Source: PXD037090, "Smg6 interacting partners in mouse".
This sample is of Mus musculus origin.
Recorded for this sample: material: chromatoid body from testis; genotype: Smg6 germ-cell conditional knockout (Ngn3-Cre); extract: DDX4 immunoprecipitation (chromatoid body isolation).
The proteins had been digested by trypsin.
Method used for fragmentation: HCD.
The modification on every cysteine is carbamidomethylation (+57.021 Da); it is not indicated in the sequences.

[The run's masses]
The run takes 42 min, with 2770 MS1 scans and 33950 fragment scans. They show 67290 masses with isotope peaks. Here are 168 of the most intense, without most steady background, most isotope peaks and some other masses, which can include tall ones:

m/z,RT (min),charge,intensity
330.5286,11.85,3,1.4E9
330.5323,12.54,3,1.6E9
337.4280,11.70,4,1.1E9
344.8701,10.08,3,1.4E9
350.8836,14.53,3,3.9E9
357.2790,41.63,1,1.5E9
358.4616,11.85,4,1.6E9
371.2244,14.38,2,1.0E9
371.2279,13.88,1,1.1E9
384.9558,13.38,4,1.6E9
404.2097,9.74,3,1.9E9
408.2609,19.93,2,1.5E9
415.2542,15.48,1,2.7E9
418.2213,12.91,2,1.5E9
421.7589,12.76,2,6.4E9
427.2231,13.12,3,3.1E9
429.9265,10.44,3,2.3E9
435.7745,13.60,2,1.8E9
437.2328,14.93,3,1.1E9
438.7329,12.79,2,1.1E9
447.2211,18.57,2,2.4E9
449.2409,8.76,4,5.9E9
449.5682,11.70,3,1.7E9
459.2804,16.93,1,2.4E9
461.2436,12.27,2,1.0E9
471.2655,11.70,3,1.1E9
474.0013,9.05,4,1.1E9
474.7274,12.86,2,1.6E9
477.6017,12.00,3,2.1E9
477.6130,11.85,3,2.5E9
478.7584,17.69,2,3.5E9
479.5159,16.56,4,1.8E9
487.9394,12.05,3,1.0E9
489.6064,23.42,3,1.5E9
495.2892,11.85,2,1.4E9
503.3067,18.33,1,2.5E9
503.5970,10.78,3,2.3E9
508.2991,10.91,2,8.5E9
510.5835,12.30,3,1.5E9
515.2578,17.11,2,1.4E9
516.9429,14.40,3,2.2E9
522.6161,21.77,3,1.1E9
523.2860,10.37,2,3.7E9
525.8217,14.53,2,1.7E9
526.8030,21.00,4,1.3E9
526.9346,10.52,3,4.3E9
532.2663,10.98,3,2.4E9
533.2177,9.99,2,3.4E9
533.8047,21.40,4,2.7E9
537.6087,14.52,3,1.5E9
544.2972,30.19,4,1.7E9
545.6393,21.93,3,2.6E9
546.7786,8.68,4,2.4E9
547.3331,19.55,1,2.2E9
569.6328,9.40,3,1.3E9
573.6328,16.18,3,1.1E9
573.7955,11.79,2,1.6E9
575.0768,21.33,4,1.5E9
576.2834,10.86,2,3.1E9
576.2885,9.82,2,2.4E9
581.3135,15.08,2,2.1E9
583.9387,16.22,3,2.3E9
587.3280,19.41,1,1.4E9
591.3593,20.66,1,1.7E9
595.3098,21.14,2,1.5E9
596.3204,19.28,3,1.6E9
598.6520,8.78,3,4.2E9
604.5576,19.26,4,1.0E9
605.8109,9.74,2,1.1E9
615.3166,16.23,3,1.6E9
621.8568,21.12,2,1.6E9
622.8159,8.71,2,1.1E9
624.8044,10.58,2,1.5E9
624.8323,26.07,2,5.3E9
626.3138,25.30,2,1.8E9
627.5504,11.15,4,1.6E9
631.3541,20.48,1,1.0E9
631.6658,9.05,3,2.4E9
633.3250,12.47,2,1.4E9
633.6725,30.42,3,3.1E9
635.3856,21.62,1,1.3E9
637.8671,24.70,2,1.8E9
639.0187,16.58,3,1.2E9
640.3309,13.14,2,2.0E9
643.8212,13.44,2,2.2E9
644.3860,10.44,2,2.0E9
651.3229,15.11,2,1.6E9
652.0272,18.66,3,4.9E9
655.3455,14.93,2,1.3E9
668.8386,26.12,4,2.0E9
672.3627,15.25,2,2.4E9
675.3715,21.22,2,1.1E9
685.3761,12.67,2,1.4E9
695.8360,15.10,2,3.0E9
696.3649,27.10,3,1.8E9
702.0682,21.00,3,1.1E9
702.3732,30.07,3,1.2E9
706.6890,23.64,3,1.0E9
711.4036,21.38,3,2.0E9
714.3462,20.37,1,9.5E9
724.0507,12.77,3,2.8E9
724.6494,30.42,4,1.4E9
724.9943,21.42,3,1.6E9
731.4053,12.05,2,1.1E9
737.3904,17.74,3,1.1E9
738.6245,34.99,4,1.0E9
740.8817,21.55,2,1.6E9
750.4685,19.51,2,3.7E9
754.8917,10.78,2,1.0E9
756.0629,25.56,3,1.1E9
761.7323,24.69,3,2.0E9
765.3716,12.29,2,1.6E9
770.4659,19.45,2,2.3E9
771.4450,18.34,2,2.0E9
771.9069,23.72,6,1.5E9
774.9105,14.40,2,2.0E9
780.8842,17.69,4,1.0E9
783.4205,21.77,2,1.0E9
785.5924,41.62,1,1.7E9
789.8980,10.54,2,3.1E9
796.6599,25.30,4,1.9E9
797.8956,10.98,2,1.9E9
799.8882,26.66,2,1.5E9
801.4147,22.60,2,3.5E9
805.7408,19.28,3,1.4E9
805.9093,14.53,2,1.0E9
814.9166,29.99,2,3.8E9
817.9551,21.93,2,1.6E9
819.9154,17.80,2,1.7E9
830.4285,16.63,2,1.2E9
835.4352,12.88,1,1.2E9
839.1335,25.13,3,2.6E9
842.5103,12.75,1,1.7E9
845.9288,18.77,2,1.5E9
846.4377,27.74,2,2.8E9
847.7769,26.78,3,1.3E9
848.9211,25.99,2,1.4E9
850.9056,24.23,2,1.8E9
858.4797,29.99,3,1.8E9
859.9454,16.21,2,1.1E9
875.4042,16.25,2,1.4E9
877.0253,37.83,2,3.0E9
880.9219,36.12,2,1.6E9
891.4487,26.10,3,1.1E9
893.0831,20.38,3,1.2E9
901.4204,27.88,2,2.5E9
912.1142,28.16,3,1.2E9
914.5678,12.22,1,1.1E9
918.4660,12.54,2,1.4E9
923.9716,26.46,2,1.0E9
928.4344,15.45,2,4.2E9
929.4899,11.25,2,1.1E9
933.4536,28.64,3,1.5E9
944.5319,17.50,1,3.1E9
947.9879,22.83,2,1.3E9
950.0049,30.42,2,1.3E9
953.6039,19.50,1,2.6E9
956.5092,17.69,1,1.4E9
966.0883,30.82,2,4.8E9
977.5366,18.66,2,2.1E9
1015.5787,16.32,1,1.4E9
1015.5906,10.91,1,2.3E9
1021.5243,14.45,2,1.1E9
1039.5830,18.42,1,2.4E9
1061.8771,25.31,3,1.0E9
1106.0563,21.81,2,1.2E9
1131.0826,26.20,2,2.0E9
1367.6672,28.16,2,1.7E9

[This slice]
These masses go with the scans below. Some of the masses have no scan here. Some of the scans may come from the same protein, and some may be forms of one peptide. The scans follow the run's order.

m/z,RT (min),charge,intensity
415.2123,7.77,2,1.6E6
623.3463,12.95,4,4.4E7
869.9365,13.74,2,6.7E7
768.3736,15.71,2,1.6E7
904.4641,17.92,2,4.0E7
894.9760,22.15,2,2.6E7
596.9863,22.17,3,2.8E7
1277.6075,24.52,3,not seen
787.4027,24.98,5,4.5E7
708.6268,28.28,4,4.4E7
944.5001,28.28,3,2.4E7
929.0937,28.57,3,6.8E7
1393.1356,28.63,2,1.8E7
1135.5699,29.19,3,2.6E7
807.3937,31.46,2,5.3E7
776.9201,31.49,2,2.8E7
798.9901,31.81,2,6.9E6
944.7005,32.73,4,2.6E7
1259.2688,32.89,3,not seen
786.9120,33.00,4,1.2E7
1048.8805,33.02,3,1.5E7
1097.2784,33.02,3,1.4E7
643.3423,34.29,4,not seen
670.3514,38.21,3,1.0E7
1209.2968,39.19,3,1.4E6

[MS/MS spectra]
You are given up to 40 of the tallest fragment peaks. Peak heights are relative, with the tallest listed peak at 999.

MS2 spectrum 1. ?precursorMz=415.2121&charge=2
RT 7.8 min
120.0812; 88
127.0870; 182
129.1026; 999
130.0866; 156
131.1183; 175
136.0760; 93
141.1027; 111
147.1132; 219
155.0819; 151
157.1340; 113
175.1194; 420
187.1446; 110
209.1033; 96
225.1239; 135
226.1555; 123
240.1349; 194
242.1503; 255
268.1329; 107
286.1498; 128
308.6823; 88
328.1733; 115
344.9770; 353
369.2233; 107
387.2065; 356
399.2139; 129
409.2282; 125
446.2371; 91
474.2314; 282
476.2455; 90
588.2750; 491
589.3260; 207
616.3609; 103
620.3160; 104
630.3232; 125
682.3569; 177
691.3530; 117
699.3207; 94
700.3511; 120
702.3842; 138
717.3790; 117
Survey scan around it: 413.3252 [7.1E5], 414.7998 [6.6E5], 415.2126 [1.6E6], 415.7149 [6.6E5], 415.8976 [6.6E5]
Annotated peaks: y1-18 (129.1026); y1-17 (130.0866); y1 (147.1132); b2 (240.1349); y6 (476.2455)
Best hit: [Gln->pyro-Glu]-QKGGGGGTGK
P(correct): 0.60
Next best: LQNPSDR - 0.05
More than one peptide fits the precursor and some of the fragments.
From: Motor neuron and pancreas homeobox protein 1 (Mnx1, Q9QZW9), if the peptide is right

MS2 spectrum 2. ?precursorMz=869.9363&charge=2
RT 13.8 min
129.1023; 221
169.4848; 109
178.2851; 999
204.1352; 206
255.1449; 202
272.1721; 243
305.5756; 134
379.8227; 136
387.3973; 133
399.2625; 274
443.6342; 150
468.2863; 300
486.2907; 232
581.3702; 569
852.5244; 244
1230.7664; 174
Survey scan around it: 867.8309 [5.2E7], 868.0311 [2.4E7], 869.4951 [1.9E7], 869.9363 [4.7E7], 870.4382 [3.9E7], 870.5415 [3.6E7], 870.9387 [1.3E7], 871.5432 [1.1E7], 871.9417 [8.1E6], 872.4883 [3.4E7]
Annotated peaks: y1-18 (129.1023); y2 (204.1352)
Best hit: KESPELSKDEDYLGK selected as M+1
P(correct): 0.60
From: SEC23-interacting protein (Sec23ip, Q6NZC7), if the peptide is right

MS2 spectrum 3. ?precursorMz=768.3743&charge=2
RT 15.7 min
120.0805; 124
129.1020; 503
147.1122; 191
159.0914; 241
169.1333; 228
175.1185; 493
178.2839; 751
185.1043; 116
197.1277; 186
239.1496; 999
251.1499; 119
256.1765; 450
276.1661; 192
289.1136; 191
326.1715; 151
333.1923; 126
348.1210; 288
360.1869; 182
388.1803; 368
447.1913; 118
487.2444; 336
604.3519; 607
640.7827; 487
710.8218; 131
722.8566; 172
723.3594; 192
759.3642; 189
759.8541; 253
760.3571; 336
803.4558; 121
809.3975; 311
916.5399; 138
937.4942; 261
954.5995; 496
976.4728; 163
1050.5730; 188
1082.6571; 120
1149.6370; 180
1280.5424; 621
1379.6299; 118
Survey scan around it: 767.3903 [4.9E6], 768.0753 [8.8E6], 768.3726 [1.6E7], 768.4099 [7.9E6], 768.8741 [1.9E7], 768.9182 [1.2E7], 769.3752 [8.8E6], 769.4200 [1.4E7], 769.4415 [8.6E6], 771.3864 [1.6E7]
Annotated peaks: immonium F (120.0805); y1 (175.1185); b2-17 (239.1496); b2 (256.1765); y10(2+) (640.7827); parent-18(2+) (759.3642); parent-17(2+) (759.8541); parent-17(2+) isotope (760.3571); y10 (1280.5424)
Best hit: VRPGFCFHLCSR
P(correct): 0.60
From: ATP-dependent RNA helicase A (Dhx9, O70133), if the peptide is right

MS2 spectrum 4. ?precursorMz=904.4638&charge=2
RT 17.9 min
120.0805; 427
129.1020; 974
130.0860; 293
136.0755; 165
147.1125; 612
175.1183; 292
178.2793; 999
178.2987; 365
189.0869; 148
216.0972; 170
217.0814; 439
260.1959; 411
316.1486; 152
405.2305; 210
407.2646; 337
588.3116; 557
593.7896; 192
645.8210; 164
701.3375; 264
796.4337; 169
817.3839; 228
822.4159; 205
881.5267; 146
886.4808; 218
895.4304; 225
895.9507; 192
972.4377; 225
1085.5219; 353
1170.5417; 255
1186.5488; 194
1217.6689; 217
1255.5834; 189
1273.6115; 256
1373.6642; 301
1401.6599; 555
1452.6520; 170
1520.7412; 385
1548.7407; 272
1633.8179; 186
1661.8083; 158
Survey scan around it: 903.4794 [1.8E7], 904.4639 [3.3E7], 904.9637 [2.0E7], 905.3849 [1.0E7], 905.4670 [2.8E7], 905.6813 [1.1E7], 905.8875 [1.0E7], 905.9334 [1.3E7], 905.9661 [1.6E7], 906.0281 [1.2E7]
Annotated peaks: immonium F (120.0805); y1-18 (129.1020); y1-17 (130.0860); y1 (147.1125); a2 (189.0869); int. SQ (216.0972); b2 (217.0814); y2 (260.1959); b3 (316.1486); y3 (407.2646); b10(2+) (593.7896); b12(2+) (701.3375); y13(2+) (796.4337); b14-18(2+) (822.4159); parent-17(2+) (895.9507); b8 (972.4377); b9 (1085.5219); y10-18 (1217.6689); b11-18 (1255.5834); b11 (1273.6115); a12 (1373.6642); b12 (1401.6599); a13 (1520.7412); b13 (1548.7407); a14 (1633.8179); b14 (1661.8083)
Best hit: SEVEQQRDLTSQFLK
P(correct): 0.99
From: Protein Niban 1 (Niban1, Q3UW53)

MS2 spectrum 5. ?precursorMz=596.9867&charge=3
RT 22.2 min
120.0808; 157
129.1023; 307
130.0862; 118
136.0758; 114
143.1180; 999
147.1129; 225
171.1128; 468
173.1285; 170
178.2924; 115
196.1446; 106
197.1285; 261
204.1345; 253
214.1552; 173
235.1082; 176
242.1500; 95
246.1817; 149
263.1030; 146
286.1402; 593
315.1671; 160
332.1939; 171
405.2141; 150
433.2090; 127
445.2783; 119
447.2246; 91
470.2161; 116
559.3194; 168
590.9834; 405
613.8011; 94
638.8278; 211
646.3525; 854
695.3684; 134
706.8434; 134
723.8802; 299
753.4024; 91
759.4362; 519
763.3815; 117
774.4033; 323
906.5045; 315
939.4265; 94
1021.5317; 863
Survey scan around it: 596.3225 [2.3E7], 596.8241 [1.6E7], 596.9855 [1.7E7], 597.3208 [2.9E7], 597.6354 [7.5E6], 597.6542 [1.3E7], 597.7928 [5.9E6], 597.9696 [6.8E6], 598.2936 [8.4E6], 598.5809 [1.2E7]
Annotated peaks: y1-18 (129.1023); y1-17 (130.0862); y1 (147.1129); a2 (214.1552); b2 (242.1500); y2 (246.1817); parent-18(3+) (590.9834); b11-18(2+) (613.8011); y10(2+) (638.8278); y11(2+) (695.3684); b12-18(2+) (706.8434); y12(2+) (723.8802); b13-18(2+) (763.3815); y13(2+) (774.4033)
Best hit: QLTGLNCSVRDWIVK
P(correct): 0.90
From: Nuclear pore complex protein Nup50 (Nup50l, Q3V2K7)
Another precursor seems to contribute: AVDFLSNLQGK [z=2] - b2 (171.1128); y2 (204.1345); b3 (286.1402); y3 (332.1939); b4 (433.2090); y4 (445.2783); y5 (559.3194); y6 (646.3525); y7 (759.4362); y8 (906.5045); y9 (1021.5317)

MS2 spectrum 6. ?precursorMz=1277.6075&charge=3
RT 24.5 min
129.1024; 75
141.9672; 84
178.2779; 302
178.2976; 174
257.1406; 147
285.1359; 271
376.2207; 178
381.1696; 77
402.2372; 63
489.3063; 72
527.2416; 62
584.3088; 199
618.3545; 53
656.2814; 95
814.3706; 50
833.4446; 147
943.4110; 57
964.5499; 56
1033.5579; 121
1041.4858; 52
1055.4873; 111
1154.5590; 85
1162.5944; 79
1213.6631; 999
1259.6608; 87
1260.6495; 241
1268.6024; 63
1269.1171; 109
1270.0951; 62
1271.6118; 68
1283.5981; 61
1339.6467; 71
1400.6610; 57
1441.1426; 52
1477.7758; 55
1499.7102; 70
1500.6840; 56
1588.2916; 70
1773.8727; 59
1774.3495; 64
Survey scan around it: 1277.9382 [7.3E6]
Annotated peaks: y1-18 (129.1024); a2 (257.1406); b2 (285.1359); y3 (376.2207); b3-18 (381.1696); y4 (489.3063); b4 (527.2416); y5 (618.3545); b5 (656.2814); y7 (833.4446); y9 (1033.5579); b9 (1055.4873); b10 (1154.5590); y10 (1162.5944); parent-17(3+) (1271.6118); b11 (1283.5981); b26-17(2+) (1441.1426); y27-18(2+) (1499.7102); y16-17 (1773.8727)
Best hit: HFNQEGTQLVEESVGHCSSLNSNLETVSQEITQK selected as M+1
P(correct): 0.90
From: Kinesin-like protein KIF11 (Kif11, Q6P9P6)

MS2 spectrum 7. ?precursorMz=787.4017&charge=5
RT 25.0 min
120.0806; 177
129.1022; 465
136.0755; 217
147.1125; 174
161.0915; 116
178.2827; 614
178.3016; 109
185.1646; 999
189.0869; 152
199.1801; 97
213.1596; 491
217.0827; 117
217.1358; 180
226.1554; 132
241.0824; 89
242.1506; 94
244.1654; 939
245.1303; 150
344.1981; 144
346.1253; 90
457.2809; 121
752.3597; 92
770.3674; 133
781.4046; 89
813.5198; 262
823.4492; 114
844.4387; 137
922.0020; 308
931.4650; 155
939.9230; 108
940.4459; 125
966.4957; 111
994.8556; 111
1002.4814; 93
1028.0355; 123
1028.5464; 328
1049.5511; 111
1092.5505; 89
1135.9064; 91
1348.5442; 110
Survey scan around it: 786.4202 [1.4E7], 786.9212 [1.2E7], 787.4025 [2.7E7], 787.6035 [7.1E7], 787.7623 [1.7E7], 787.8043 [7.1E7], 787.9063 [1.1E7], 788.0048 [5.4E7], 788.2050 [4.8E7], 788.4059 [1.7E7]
Annotated peaks: immonium F (120.0806); y1-18 (129.1022); immonium Y (136.0755); y1 (147.1125); int. TS-28 (161.0915); a2 (185.1646); int. TS (189.0869); b2 (213.1596); int. SE (217.0827); y2-18 (226.1554); y2 (244.1654); int. FP (245.1303); int. PFV (344.1981); int. SEE (346.1253); int. PFVL (457.2809); y7 (813.5198); y17(2+) (922.0020); y27(3+) (994.8556); y19(2+) (1028.0355)
Best hit: VLTSEEEYSLLSDKHFPDPTASSEKNSQPFVLLPK
P(correct): 0.60
From: Protein Niban 1 (Niban1, Q3UW53), if the peptide is right

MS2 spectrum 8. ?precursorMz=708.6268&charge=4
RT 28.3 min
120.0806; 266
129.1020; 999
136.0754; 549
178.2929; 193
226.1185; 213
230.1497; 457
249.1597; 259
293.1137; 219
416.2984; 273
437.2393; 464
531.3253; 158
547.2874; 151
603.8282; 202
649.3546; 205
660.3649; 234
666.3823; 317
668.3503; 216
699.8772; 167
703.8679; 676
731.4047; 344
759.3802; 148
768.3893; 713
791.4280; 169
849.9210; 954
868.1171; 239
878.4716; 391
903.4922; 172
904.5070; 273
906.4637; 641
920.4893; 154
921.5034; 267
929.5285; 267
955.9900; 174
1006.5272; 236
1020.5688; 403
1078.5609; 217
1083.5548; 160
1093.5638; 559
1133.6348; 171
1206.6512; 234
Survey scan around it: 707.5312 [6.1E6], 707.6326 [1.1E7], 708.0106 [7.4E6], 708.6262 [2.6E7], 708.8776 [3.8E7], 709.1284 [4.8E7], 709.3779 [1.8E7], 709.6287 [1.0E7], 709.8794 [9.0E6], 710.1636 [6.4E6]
Annotated peaks: immonium F (120.0806); y1-18 (129.1020); immonium Y (136.0754); b2 (230.1497); int. YE (293.1137); y3 (416.2984); int. PPLE (437.2393); y4 (531.3253); y9(2+) (547.2874); y10(2+) (603.8282); b6-17 (649.3546); y5 (660.3649); b6 (666.3823); y11(2+) (668.3503); y12(2+) (703.8679); y6 (731.4047); y13-18(2+) (759.3802); y13(2+) (768.3893); y14(2+) (849.9210); y23(3+) (868.1171); y7 (878.4716); b9-18 (903.4922); y15(2+) (906.4637); b9 (921.5034); y16(2+) (955.9900); y8 (1006.5272); b10 (1020.5688); y19(2+) (1083.5548); y9 (1093.5638); y10 (1206.6512)
Best hit: TKPPLEPGTVLYEAELSQFAEDIRK
P(correct): 0.99
From: Protein Niban 1 (Niban1, Q3UW53)

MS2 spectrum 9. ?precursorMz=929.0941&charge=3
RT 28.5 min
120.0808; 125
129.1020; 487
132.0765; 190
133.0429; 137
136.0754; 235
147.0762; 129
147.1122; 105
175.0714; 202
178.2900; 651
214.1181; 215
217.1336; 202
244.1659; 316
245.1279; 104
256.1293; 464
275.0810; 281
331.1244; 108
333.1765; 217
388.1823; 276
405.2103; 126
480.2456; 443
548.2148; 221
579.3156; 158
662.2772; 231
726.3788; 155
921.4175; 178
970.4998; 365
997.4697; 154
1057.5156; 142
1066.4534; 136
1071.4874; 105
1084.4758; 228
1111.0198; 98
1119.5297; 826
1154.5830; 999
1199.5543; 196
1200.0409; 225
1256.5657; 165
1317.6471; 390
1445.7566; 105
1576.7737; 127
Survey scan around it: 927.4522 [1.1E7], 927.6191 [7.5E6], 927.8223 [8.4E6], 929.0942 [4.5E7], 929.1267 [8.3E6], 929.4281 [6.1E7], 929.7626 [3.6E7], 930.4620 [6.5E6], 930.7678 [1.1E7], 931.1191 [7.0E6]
Annotated peaks: immonium F (120.0808); y1-18 (129.1020); immonium C(cam) (133.0429); immonium Y (136.0754); a2 (147.0762); y1 (147.1122); b2 (175.0714); int. VN (214.1181); int. PF-28 (217.1336); int. PF (245.1279); b3-18 (256.1293); int. NC (275.0810); int. SQD (331.1244); y3 (333.1765); b4 (388.1823); y4 (480.2456); b5 (548.2148); y5 (579.3156); int. PFSSQD (662.2772); y6 (726.3788); y8 (970.4998); y17(2+) (997.4697); y19-17(2+) (1111.0198); y19(2+) (1119.5297); y10 (1154.5830); y20(2+) (1199.5543); y21(2+) (1256.5657); y11 (1317.6471); y12 (1445.7566); y13 (1576.7737)
Best hit: SSVNCPFSSQDMKYPSPFFVFGEK
P(correct): 0.99
From: ATP-dependent RNA helicase A (Dhx9, O70133)

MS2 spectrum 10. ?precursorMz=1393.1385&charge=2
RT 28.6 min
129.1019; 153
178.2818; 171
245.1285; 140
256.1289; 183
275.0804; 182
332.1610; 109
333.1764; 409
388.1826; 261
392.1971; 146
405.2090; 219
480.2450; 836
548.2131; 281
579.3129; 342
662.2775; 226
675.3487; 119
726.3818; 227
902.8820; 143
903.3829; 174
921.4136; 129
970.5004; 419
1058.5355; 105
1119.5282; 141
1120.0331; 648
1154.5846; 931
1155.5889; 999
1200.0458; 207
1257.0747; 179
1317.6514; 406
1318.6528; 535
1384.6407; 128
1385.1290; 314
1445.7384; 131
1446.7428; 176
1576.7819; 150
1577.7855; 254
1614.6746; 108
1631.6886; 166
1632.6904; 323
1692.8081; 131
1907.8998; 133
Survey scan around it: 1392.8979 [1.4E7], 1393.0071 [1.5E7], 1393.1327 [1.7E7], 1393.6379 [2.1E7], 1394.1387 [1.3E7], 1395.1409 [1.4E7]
Same neutral mass as scan 9, in a different charge state and at about the same time. Shared peaks include that scan's y5, y6, y8, y10, y11, y12, y13 and y19(2+).
Annotated peaks: y1-18 (129.1019); int. PF (245.1285); b3-18 (256.1289); int. NC (275.0804); int. PFS (332.1610); y3 (333.1764); b4 (388.1826); int. PFF (392.1971); y4 (480.2450); b5 (548.2131); y5 (579.3129); int. PFSSQD (662.2775); int. PSPFFV (675.3487); y6 (726.3818); y8 (970.5004); y19(2+) (1119.5282); y10 (1154.5846); y10 isotope (1155.5889); y11 (1317.6514); y11 isotope (1318.6528); y12 (1445.7384); y12 isotope (1446.7428); y13 (1576.7819); y13 isotope (1577.7855); b14 (1631.6886); b14 isotope (1632.6904)
Best hit: SSVNCPFSSQDMKYPSPFFVFGEK
P(correct): 0.90
From: ATP-dependent RNA helicase A (Dhx9, O70133)

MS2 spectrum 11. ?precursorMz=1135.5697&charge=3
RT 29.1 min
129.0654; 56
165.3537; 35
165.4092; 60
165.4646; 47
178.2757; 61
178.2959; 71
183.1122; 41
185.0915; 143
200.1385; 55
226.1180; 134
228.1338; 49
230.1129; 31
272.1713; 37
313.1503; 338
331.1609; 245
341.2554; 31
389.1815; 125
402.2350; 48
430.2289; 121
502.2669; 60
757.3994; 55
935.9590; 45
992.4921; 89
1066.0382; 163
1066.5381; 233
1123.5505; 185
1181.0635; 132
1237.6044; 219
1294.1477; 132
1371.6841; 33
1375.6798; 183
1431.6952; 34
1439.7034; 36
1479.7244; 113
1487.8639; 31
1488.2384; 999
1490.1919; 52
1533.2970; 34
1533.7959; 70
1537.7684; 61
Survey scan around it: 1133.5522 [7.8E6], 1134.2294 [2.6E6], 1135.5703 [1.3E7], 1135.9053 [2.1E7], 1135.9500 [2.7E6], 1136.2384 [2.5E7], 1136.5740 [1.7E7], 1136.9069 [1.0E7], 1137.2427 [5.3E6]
Annotated peaks: b2-18 (185.0915); int. QV-28 (200.1385); int. PQ (226.1180); int. QV (228.1338); int. TQ (230.1129); y2 (272.1713); b3-18 (313.1503); b3 (331.1609); int. PQY (389.1815); a4 (402.2350); b4 (430.2289); int. PQYI (502.2669); y13(2+) (757.3994); y16(2+) (935.9590); y18(2+) (1066.0382); y18(2+) isotope (1066.5381); y19(2+) (1123.5505); y20(2+) (1181.0635); y21(2+) (1237.6044); y22(2+) (1294.1477); y23(2+) (1375.6798); y24(2+) (1439.7034); y25-17(2+) (1479.7244); y25(2+) (1488.2384); y26(2+) (1537.7684)
Best hit: TTQVPQYILDDFIQNDRAAECNIVVTQPR
P(correct): 0.90
From: ATP-dependent RNA helicase A (Dhx9, O70133)

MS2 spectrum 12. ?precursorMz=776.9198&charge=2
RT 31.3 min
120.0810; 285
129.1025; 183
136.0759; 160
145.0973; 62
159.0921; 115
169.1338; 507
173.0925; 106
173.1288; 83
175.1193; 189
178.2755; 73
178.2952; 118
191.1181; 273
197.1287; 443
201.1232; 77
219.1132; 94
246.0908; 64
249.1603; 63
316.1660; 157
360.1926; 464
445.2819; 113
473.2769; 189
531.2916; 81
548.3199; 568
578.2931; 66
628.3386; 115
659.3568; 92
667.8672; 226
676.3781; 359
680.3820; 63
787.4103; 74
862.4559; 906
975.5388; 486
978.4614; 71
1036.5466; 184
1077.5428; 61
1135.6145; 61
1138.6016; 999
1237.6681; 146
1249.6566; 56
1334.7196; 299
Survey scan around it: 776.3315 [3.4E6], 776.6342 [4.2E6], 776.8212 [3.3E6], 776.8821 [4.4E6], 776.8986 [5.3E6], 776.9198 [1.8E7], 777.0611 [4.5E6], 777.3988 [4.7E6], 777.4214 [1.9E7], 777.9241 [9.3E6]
Annotated peaks: immonium F (120.0810); immonium Y (136.0759); immonium W (159.0921); int. PV-28 (169.1338); y1 (175.1193); a2 (191.1181); int. PV (197.1287); b2 (219.1132); b3 (316.1660); int. PVY (360.1926); int. PVYL (473.2769); y4-17 (531.2916); y4 (548.3199); b5 (578.2931); y5-17 (659.3568); y10(2+) (667.8672); y5 (676.3781); int. PVYLWQ (787.4103); y6 (862.4559); y7 (975.5388); y8 (1138.6016); y9 (1237.6681); y10 (1334.7196)
Best hit: AFPVYLWQPYLR
P(correct): 0.99
From: Protein Niban 1 (Niban1, Q3UW53)

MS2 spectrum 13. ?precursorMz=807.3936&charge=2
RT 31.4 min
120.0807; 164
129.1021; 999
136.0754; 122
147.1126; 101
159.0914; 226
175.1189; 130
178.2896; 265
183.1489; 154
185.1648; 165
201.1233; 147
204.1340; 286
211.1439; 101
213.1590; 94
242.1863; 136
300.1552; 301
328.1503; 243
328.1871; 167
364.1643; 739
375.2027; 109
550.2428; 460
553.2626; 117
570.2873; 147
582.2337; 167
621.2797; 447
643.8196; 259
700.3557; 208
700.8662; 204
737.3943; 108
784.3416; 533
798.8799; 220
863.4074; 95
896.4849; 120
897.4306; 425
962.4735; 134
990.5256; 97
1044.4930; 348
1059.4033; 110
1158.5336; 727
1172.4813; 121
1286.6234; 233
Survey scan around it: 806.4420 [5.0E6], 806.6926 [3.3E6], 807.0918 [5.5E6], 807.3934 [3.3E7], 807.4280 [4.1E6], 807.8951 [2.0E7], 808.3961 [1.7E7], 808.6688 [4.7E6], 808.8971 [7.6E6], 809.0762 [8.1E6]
Annotated peaks: immonium F (120.0807); y1-18 (129.1021); immonium Y (136.0754); y1 (147.1126); immonium W (159.0914); y2 (204.1340); int. IK (242.1863); a3 (300.1552); b3 (328.1503); y3 (364.1643); int. NFL (375.2027); y4 (550.2428); b5-17 (553.2626); b5 (570.2873); y5 (621.2797); y10(2+) (643.8196); y11(2+) (700.3557); y6 (784.3416); parent-17(2+) (798.8799); y7 (897.4306); y8 (1044.4930); y9 (1158.5336); y10 (1286.6234)
Best hit: [Acetyl]-GDIKNFLYAWCGK
P(correct): 0.99
From: ATP-dependent RNA helicase A (Dhx9, O70133)

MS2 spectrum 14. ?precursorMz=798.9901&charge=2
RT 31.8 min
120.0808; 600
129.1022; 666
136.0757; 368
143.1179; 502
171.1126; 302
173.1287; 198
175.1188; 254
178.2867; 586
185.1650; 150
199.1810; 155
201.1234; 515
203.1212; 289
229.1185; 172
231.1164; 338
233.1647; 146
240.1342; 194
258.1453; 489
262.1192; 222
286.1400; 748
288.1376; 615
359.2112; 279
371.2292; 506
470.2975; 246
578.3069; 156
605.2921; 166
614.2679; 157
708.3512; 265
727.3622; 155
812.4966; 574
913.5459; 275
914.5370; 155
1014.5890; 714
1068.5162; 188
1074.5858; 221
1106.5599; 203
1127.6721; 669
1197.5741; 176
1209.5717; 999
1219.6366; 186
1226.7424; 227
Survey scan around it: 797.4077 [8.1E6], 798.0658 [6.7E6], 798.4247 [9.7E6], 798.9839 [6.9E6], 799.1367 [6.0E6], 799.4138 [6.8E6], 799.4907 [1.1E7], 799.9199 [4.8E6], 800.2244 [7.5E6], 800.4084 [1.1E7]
Annotated peaks: y1 (175.1188); b3-18 (240.1342); b3 (258.1453); b4 (371.2292); b5 (470.2975); y8 (812.4966); y9 (913.5459); y10 (1014.5890); y11 (1127.6721); y12 (1226.7424)
Best hit: SGLLVLTTPLATLAAR
P(correct): 0.90
From: Bifunctional coenzyme A synthase (Coasy, Q9DBL7)

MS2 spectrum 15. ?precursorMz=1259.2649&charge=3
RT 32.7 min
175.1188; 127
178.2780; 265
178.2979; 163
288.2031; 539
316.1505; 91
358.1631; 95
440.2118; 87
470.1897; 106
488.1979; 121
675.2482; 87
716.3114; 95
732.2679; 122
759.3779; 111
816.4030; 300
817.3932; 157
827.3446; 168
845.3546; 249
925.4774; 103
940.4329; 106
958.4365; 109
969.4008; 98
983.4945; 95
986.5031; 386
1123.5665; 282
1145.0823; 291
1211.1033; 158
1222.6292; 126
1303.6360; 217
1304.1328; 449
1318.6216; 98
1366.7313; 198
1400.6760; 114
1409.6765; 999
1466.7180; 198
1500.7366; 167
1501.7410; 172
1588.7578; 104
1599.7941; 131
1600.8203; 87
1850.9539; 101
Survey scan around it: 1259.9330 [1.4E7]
Annotated peaks: y1 (175.1188); y2 (288.2031); int. DSL (316.1505); int. LDE (358.1631); int. PQVD (440.2118); b5-18 (470.1897); b5 (488.1979); b7 (716.3114); y6 (759.3779); y7 (816.4030); b8-18 (827.3446); b8 (845.3546); y16(2+) (925.4774); b9-18 (940.4329); b9 (958.4365); y9 (986.5031); y10 (1123.5665); y20(2+) (1145.0823); y11 (1222.6292); y23(2+) (1303.6360); y23(2+) isotope (1304.1328); y25-18(2+) (1400.6760); y25(2+) (1409.6765); y13 (1500.7366); y13 isotope (1501.7410)
Best hit: GIDDSLDEIPDGEMPQVDHLVFMVHGIGPVCDLR
P(correct): 0.90
From: SEC23-interacting protein (Sec23ip, Q6NZC7)

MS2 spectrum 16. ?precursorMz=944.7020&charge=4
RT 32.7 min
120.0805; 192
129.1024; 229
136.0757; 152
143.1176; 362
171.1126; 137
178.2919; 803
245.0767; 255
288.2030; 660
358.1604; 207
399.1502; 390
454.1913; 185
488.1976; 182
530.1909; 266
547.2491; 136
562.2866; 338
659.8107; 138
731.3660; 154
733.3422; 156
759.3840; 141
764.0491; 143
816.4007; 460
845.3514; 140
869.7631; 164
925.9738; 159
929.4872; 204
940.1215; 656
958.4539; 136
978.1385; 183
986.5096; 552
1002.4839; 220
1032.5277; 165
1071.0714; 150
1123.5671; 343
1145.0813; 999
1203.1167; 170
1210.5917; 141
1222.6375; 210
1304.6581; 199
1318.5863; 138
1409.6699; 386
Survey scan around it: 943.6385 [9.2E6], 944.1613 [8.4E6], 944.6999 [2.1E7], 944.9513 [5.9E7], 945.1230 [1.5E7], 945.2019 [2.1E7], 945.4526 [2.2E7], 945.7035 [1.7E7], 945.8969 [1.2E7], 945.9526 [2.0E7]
Same neutral mass as scan 15, in a different charge state and at about the same time. Recurring here: scan 15's y2, y6, y7, y9, y10, y11, y20(2+) and y25(2+).
Annotated peaks: immonium F (120.0805); a2 (143.1176); b2 (171.1126); int. DE (245.0767); y2 (288.2030); int. LDE (358.1604); int. PDGE (399.1502); b5 (488.1976); int. PDGEM (530.1909); y10(2+) (562.2866); y19(3+) (731.3660); y6 (759.3840); y7 (816.4007); b8 (845.3514); y8 (929.4872); y25(3+) (940.1215); y9 (986.5096); y18(2+) (1032.5277); y10 (1123.5671); y20(2+) (1145.0813); y21(2+) (1210.5917); y11 (1222.6375); b24-17(2+) (1318.5863); y25(2+) (1409.6699)
Best hit: GIDDSLDEIPDGEMPQVDHLVFMVHGIGPVCDLR
P(correct): 0.90
From: SEC23-interacting protein (Sec23ip, Q6NZC7)

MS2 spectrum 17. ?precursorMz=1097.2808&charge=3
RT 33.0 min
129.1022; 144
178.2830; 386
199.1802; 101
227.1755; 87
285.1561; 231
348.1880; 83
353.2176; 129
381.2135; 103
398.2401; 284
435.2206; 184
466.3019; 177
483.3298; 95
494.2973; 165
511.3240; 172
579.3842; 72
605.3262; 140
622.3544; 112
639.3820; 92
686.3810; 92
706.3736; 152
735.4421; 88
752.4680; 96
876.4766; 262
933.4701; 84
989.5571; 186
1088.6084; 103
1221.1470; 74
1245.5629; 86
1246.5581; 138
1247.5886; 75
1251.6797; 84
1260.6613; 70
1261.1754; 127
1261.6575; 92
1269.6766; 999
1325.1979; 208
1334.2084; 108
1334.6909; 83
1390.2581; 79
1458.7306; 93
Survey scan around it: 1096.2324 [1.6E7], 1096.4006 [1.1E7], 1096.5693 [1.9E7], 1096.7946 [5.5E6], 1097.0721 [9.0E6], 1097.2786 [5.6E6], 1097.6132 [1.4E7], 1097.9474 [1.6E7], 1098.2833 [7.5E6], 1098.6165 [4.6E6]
Annotated peaks: y1-18 (129.1022); a2 (199.1802); b2 (227.1755); int. LGN (285.1561); y4 (348.1880); b4-17 (381.2135); b4 (398.2401); y5 (435.2206); a5 (483.3298); b5-17 (494.2973); b5 (511.3240); y7 (605.3262); y8 (706.3736); b7-17 (735.4421); b7 (752.4680); y10 (876.4766); y11 (989.5571); y24(2+) (1221.1470); y25-17(2+) (1261.1754); y25(2+) (1269.6766); y26-17(2+) (1325.1979); y27(2+) (1390.2581)
Best hit: ILGNLLQPPNERPELPSGLYVLGLTGISGSGK
P(correct): 0.90
From: Bifunctional coenzyme A synthase (Coasy, Q9DBL7)

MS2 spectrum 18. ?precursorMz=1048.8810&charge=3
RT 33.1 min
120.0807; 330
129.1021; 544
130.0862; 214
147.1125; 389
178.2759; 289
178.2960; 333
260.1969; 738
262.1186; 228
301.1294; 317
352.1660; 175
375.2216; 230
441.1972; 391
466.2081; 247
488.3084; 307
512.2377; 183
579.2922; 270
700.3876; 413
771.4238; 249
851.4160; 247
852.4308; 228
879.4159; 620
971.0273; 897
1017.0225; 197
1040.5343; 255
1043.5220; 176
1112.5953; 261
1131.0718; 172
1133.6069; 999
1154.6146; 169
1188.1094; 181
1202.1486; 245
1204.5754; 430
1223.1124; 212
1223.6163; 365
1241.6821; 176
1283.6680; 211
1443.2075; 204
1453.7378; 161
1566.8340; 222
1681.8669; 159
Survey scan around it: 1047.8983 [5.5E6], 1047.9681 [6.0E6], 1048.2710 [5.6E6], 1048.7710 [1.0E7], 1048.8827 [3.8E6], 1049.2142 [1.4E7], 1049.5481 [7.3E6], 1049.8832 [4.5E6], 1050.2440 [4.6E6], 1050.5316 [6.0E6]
Annotated peaks: immonium F (120.0807); y1-18 (129.1021); y1-17 (130.0862); y1 (147.1125); y2 (260.1969); int. FN (262.1186); int. YH (301.1294); b3 (352.1660); y3 (375.2216); int. PDLD (441.1972); b4 (466.2081); y4 (488.3084); b5 (579.2922); y6 (700.3876); y7 (771.4238); a7 (851.4160); b7 (879.4159); y17(2+) (971.0273); b17(2+) (1017.0225); y10 (1112.5953); b19(2+) (1131.0718); y20(2+) (1133.6069); y21(2+) (1202.1486); b10 (1204.5754); b21(2+) (1223.1124); y11-18 (1223.6163); y22(2+) (1283.6680); b25(2+) (1443.2075); b13-18 (1453.7378)
Best hit: GFFNIYHPLDPVAYRLEPMIAPDLDLK
P(correct): 0.99
From: SEC23-interacting protein (Sec23ip, Q6NZC7)

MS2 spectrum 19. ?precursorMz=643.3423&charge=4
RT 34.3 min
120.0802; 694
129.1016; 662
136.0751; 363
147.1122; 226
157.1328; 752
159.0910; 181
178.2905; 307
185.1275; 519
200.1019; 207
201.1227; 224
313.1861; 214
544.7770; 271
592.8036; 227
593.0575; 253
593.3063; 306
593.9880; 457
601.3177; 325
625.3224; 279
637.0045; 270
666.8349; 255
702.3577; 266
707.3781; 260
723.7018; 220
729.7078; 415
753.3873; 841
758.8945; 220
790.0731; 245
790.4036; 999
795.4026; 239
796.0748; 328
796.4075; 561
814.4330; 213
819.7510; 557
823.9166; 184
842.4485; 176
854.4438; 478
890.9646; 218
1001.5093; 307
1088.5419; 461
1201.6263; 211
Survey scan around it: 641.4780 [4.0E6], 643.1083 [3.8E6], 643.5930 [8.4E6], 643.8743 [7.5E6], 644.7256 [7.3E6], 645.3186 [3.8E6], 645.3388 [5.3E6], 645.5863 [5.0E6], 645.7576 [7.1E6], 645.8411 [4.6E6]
Annotated peaks: immonium F (120.0802); y1-18 (129.1016); y1 (147.1122); a2 (157.1328); b2 (185.1275); int. AQ (200.1019); int. LS (201.1227); b3 (313.1861); y8(2+) (544.7770); y9-17(2+) (592.8036); y9-17(2+) isotope (593.3063); y9(2+) (601.3177); y10(2+) (666.8349); y11(2+) (702.3577); y5 (707.3781); y18(3+) (729.7078); y19(3+) (753.3873); y12(2+) (758.8945); b8-17 (795.4026); y20(3+) (796.0748); y20(3+) isotope (796.4075); y21(3+) (819.7510); y6 (854.4438); y7 (1001.5093); y8 (1088.5419); y9 (1201.6263)
Best hit: LAQAGNEKLELAMLSFFEQFRK
P(correct): 0.99
From: Exportin-7 (Xpo7, Q9EPK7)

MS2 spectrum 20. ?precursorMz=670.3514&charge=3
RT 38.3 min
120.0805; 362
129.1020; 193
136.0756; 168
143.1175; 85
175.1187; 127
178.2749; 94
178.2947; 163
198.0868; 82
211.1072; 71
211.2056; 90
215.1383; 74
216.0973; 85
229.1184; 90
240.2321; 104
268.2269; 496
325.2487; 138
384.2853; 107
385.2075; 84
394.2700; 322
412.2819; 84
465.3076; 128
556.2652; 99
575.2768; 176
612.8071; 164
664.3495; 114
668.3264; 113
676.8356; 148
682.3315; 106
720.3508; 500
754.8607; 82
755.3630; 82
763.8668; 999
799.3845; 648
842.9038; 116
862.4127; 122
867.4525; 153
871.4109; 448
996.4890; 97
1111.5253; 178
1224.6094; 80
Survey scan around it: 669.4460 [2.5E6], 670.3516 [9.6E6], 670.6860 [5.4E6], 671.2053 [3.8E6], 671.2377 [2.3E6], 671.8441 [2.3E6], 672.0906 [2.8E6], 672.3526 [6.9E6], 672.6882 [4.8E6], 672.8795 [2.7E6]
Annotated peaks: immonium Y (136.0756); y1 (175.1187); int. SQ-18 (198.0868); int. SQ (216.0973); int. LD (229.1184); a1 (240.2321); b1 (268.2269); b2 (325.2487); a3 (384.2853); b3-18 (394.2700); b3 (412.2819); b4-18 (465.3076); y9(2+) (556.2652); y10(2+) (612.8071); b12(2+) (664.3495); y11-17(2+) (668.3264); y11(2+) (676.8356); y5 (682.3315); y12(2+) (720.3508); y13-18(2+) (754.8607); y13-17(2+) (755.3630); y13(2+) (763.8668); y14(2+) (799.3845); y15(2+) (842.9038); y16-18(2+) (862.4127); y7 (867.4525); y16(2+) (871.4109); y8 (996.4890); y9 (1111.5253); y10 (1224.6094)
Best hit: [Myristoyl]-GGSASSQLDEGKCAYIR
P(correct): 0.90
From: Protein Niban 1 (Niban1, Q3UW53)

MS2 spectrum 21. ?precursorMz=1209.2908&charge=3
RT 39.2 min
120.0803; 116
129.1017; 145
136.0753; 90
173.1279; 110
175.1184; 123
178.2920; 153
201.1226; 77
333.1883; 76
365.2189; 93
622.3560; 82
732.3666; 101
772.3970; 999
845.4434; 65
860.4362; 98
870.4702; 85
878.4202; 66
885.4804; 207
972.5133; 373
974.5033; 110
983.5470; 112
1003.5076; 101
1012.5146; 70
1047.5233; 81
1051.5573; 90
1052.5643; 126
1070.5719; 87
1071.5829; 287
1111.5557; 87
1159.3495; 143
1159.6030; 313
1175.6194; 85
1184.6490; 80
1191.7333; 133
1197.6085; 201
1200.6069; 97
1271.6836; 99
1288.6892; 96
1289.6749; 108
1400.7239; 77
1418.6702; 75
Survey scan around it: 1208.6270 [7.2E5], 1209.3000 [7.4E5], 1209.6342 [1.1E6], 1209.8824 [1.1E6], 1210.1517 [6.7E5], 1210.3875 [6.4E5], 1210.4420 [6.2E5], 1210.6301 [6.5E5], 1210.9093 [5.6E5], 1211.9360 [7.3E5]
Annotated peaks: immonium F (120.0803); int. SL-28 (173.1279); y1 (175.1184); int. SL (201.1226); y3 (333.1883); y7 (772.3970); y8 (885.4804); y9 (972.5133); y20(2+) (1051.5573); y10 (1071.5829); y11 (1184.6490); y12 (1271.6836); y13 (1400.7239)
Best hit: TLFGN[Deamidated]LMSSSVSALDTITTTALESLVSIPENVSAR
P(correct): 0.85
Next best: TLFGNLMSSSVSALDTITTTALESLVSIPENVSAR selected as M+1 - 0.05
The 1 Da shift has two readings: isotope or deamidation.
From: Kinesin-like protein KIF11 (Kif11, Q6P9P6)

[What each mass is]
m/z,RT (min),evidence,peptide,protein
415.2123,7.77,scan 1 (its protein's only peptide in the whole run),[Gln->pyro-Glu]-QKGGGGGTGK (uncertain),"Mnx1, if the peptide is right (rests on one peptide)"
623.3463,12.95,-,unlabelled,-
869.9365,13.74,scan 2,KESPELSKDEDYLGK selected as M+1 (uncertain),"Sec23ip, if the peptide is right"
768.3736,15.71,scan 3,VRPGFCFHLCSR (uncertain),"Dhx9, if the peptide is right"
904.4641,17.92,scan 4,SEVEQQRDLTSQFLK,Niban1
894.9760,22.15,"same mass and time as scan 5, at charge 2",QLTGLNCSVRDWIVK,Nup50l
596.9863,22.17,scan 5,QLTGLNCSVRDWIVK,Nup50l
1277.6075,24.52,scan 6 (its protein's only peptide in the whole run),HFNQEGTQLVEESVGHCSSLNSNLETVSQEITQK selected as M+1,Kif11 (rests on one peptide)
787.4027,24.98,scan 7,VLTSEEEYSLLSDKHFPDPTASSEKNSQPFVLLPK (uncertain),"Niban1, if the peptide is right"
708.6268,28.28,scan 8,TKPPLEPGTVLYEAELSQFAEDIRK,Niban1
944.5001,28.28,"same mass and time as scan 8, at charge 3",TKPPLEPGTVLYEAELSQFAEDIRK,Niban1
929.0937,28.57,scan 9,SSVNCPFSSQDMKYPSPFFVFGEK,Dhx9
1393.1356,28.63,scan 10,SSVNCPFSSQDMKYPSPFFVFGEK,Dhx9
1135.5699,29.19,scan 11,TTQVPQYILDDFIQNDRAAECNIVVTQPR,Dhx9
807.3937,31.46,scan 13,[Acetyl]-GDIKNFLYAWCGK,Dhx9
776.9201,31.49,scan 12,AFPVYLWQPYLR,Niban1
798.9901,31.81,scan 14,SGLLVLTTPLATLAAR,Coasy
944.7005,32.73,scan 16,GIDDSLDEIPDGEMPQVDHLVFMVHGIGPVCDLR,Sec23ip
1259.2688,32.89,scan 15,GIDDSLDEIPDGEMPQVDHLVFMVHGIGPVCDLR,Sec23ip
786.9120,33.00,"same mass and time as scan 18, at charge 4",GFFNIYHPLDPVAYRLEPMIAPDLDLK,Sec23ip
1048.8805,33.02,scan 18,GFFNIYHPLDPVAYRLEPMIAPDLDLK,Sec23ip
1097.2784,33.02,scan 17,ILGNLLQPPNERPELPSGLYVLGLTGISGSGK,Coasy
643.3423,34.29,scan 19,LAQAGNEKLELAMLSFFEQFRK,Xpo7
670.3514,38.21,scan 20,[Myristoyl]-GGSASSQLDEGKCAYIR,Niban1
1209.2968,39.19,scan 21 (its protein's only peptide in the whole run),TLFGN[Deamidated]LMSSSVSALDTITTTALESLVSIPENVSAR,Kif11 (rests on one peptide)

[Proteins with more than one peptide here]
- Scans 4, 8, 12 and 20: 4 peptides of Protein Niban 1 (Niban1, Q3UW53). These scans cover residues 2-18, 46-85 and 160-171 of its 926 residues. Scan 7 may belong here too.
- Scans 6 and 21: 2 peptides of Kinesin-like protein KIF11 (Kif11, Q6P9P6). These scans cover residues 564-598 and 784-817 of its 1052 residues.
- Scans 9, 10, 11 and 13: 3 peptides of ATP-dependent RNA helicase A (Dhx9, O70133). These scans cover residues 2-14, 420-448 and 1027-1050 of its 1380 residues. Scan 3 may belong here too.
- Scans 14 and 17: 2 peptides of Bifunctional coenzyme A synthase (Coasy, Q9DBL7). These scans cover residues 6-21 and 339-370 of its 563 residues.
- Scans 15, 16 and 18: 2 peptides of SEC23-interacting protein (Sec23ip, Q6NZC7). These scans cover residues 423-456 and 814-840 of its 998 residues. Scan 2 may belong here too.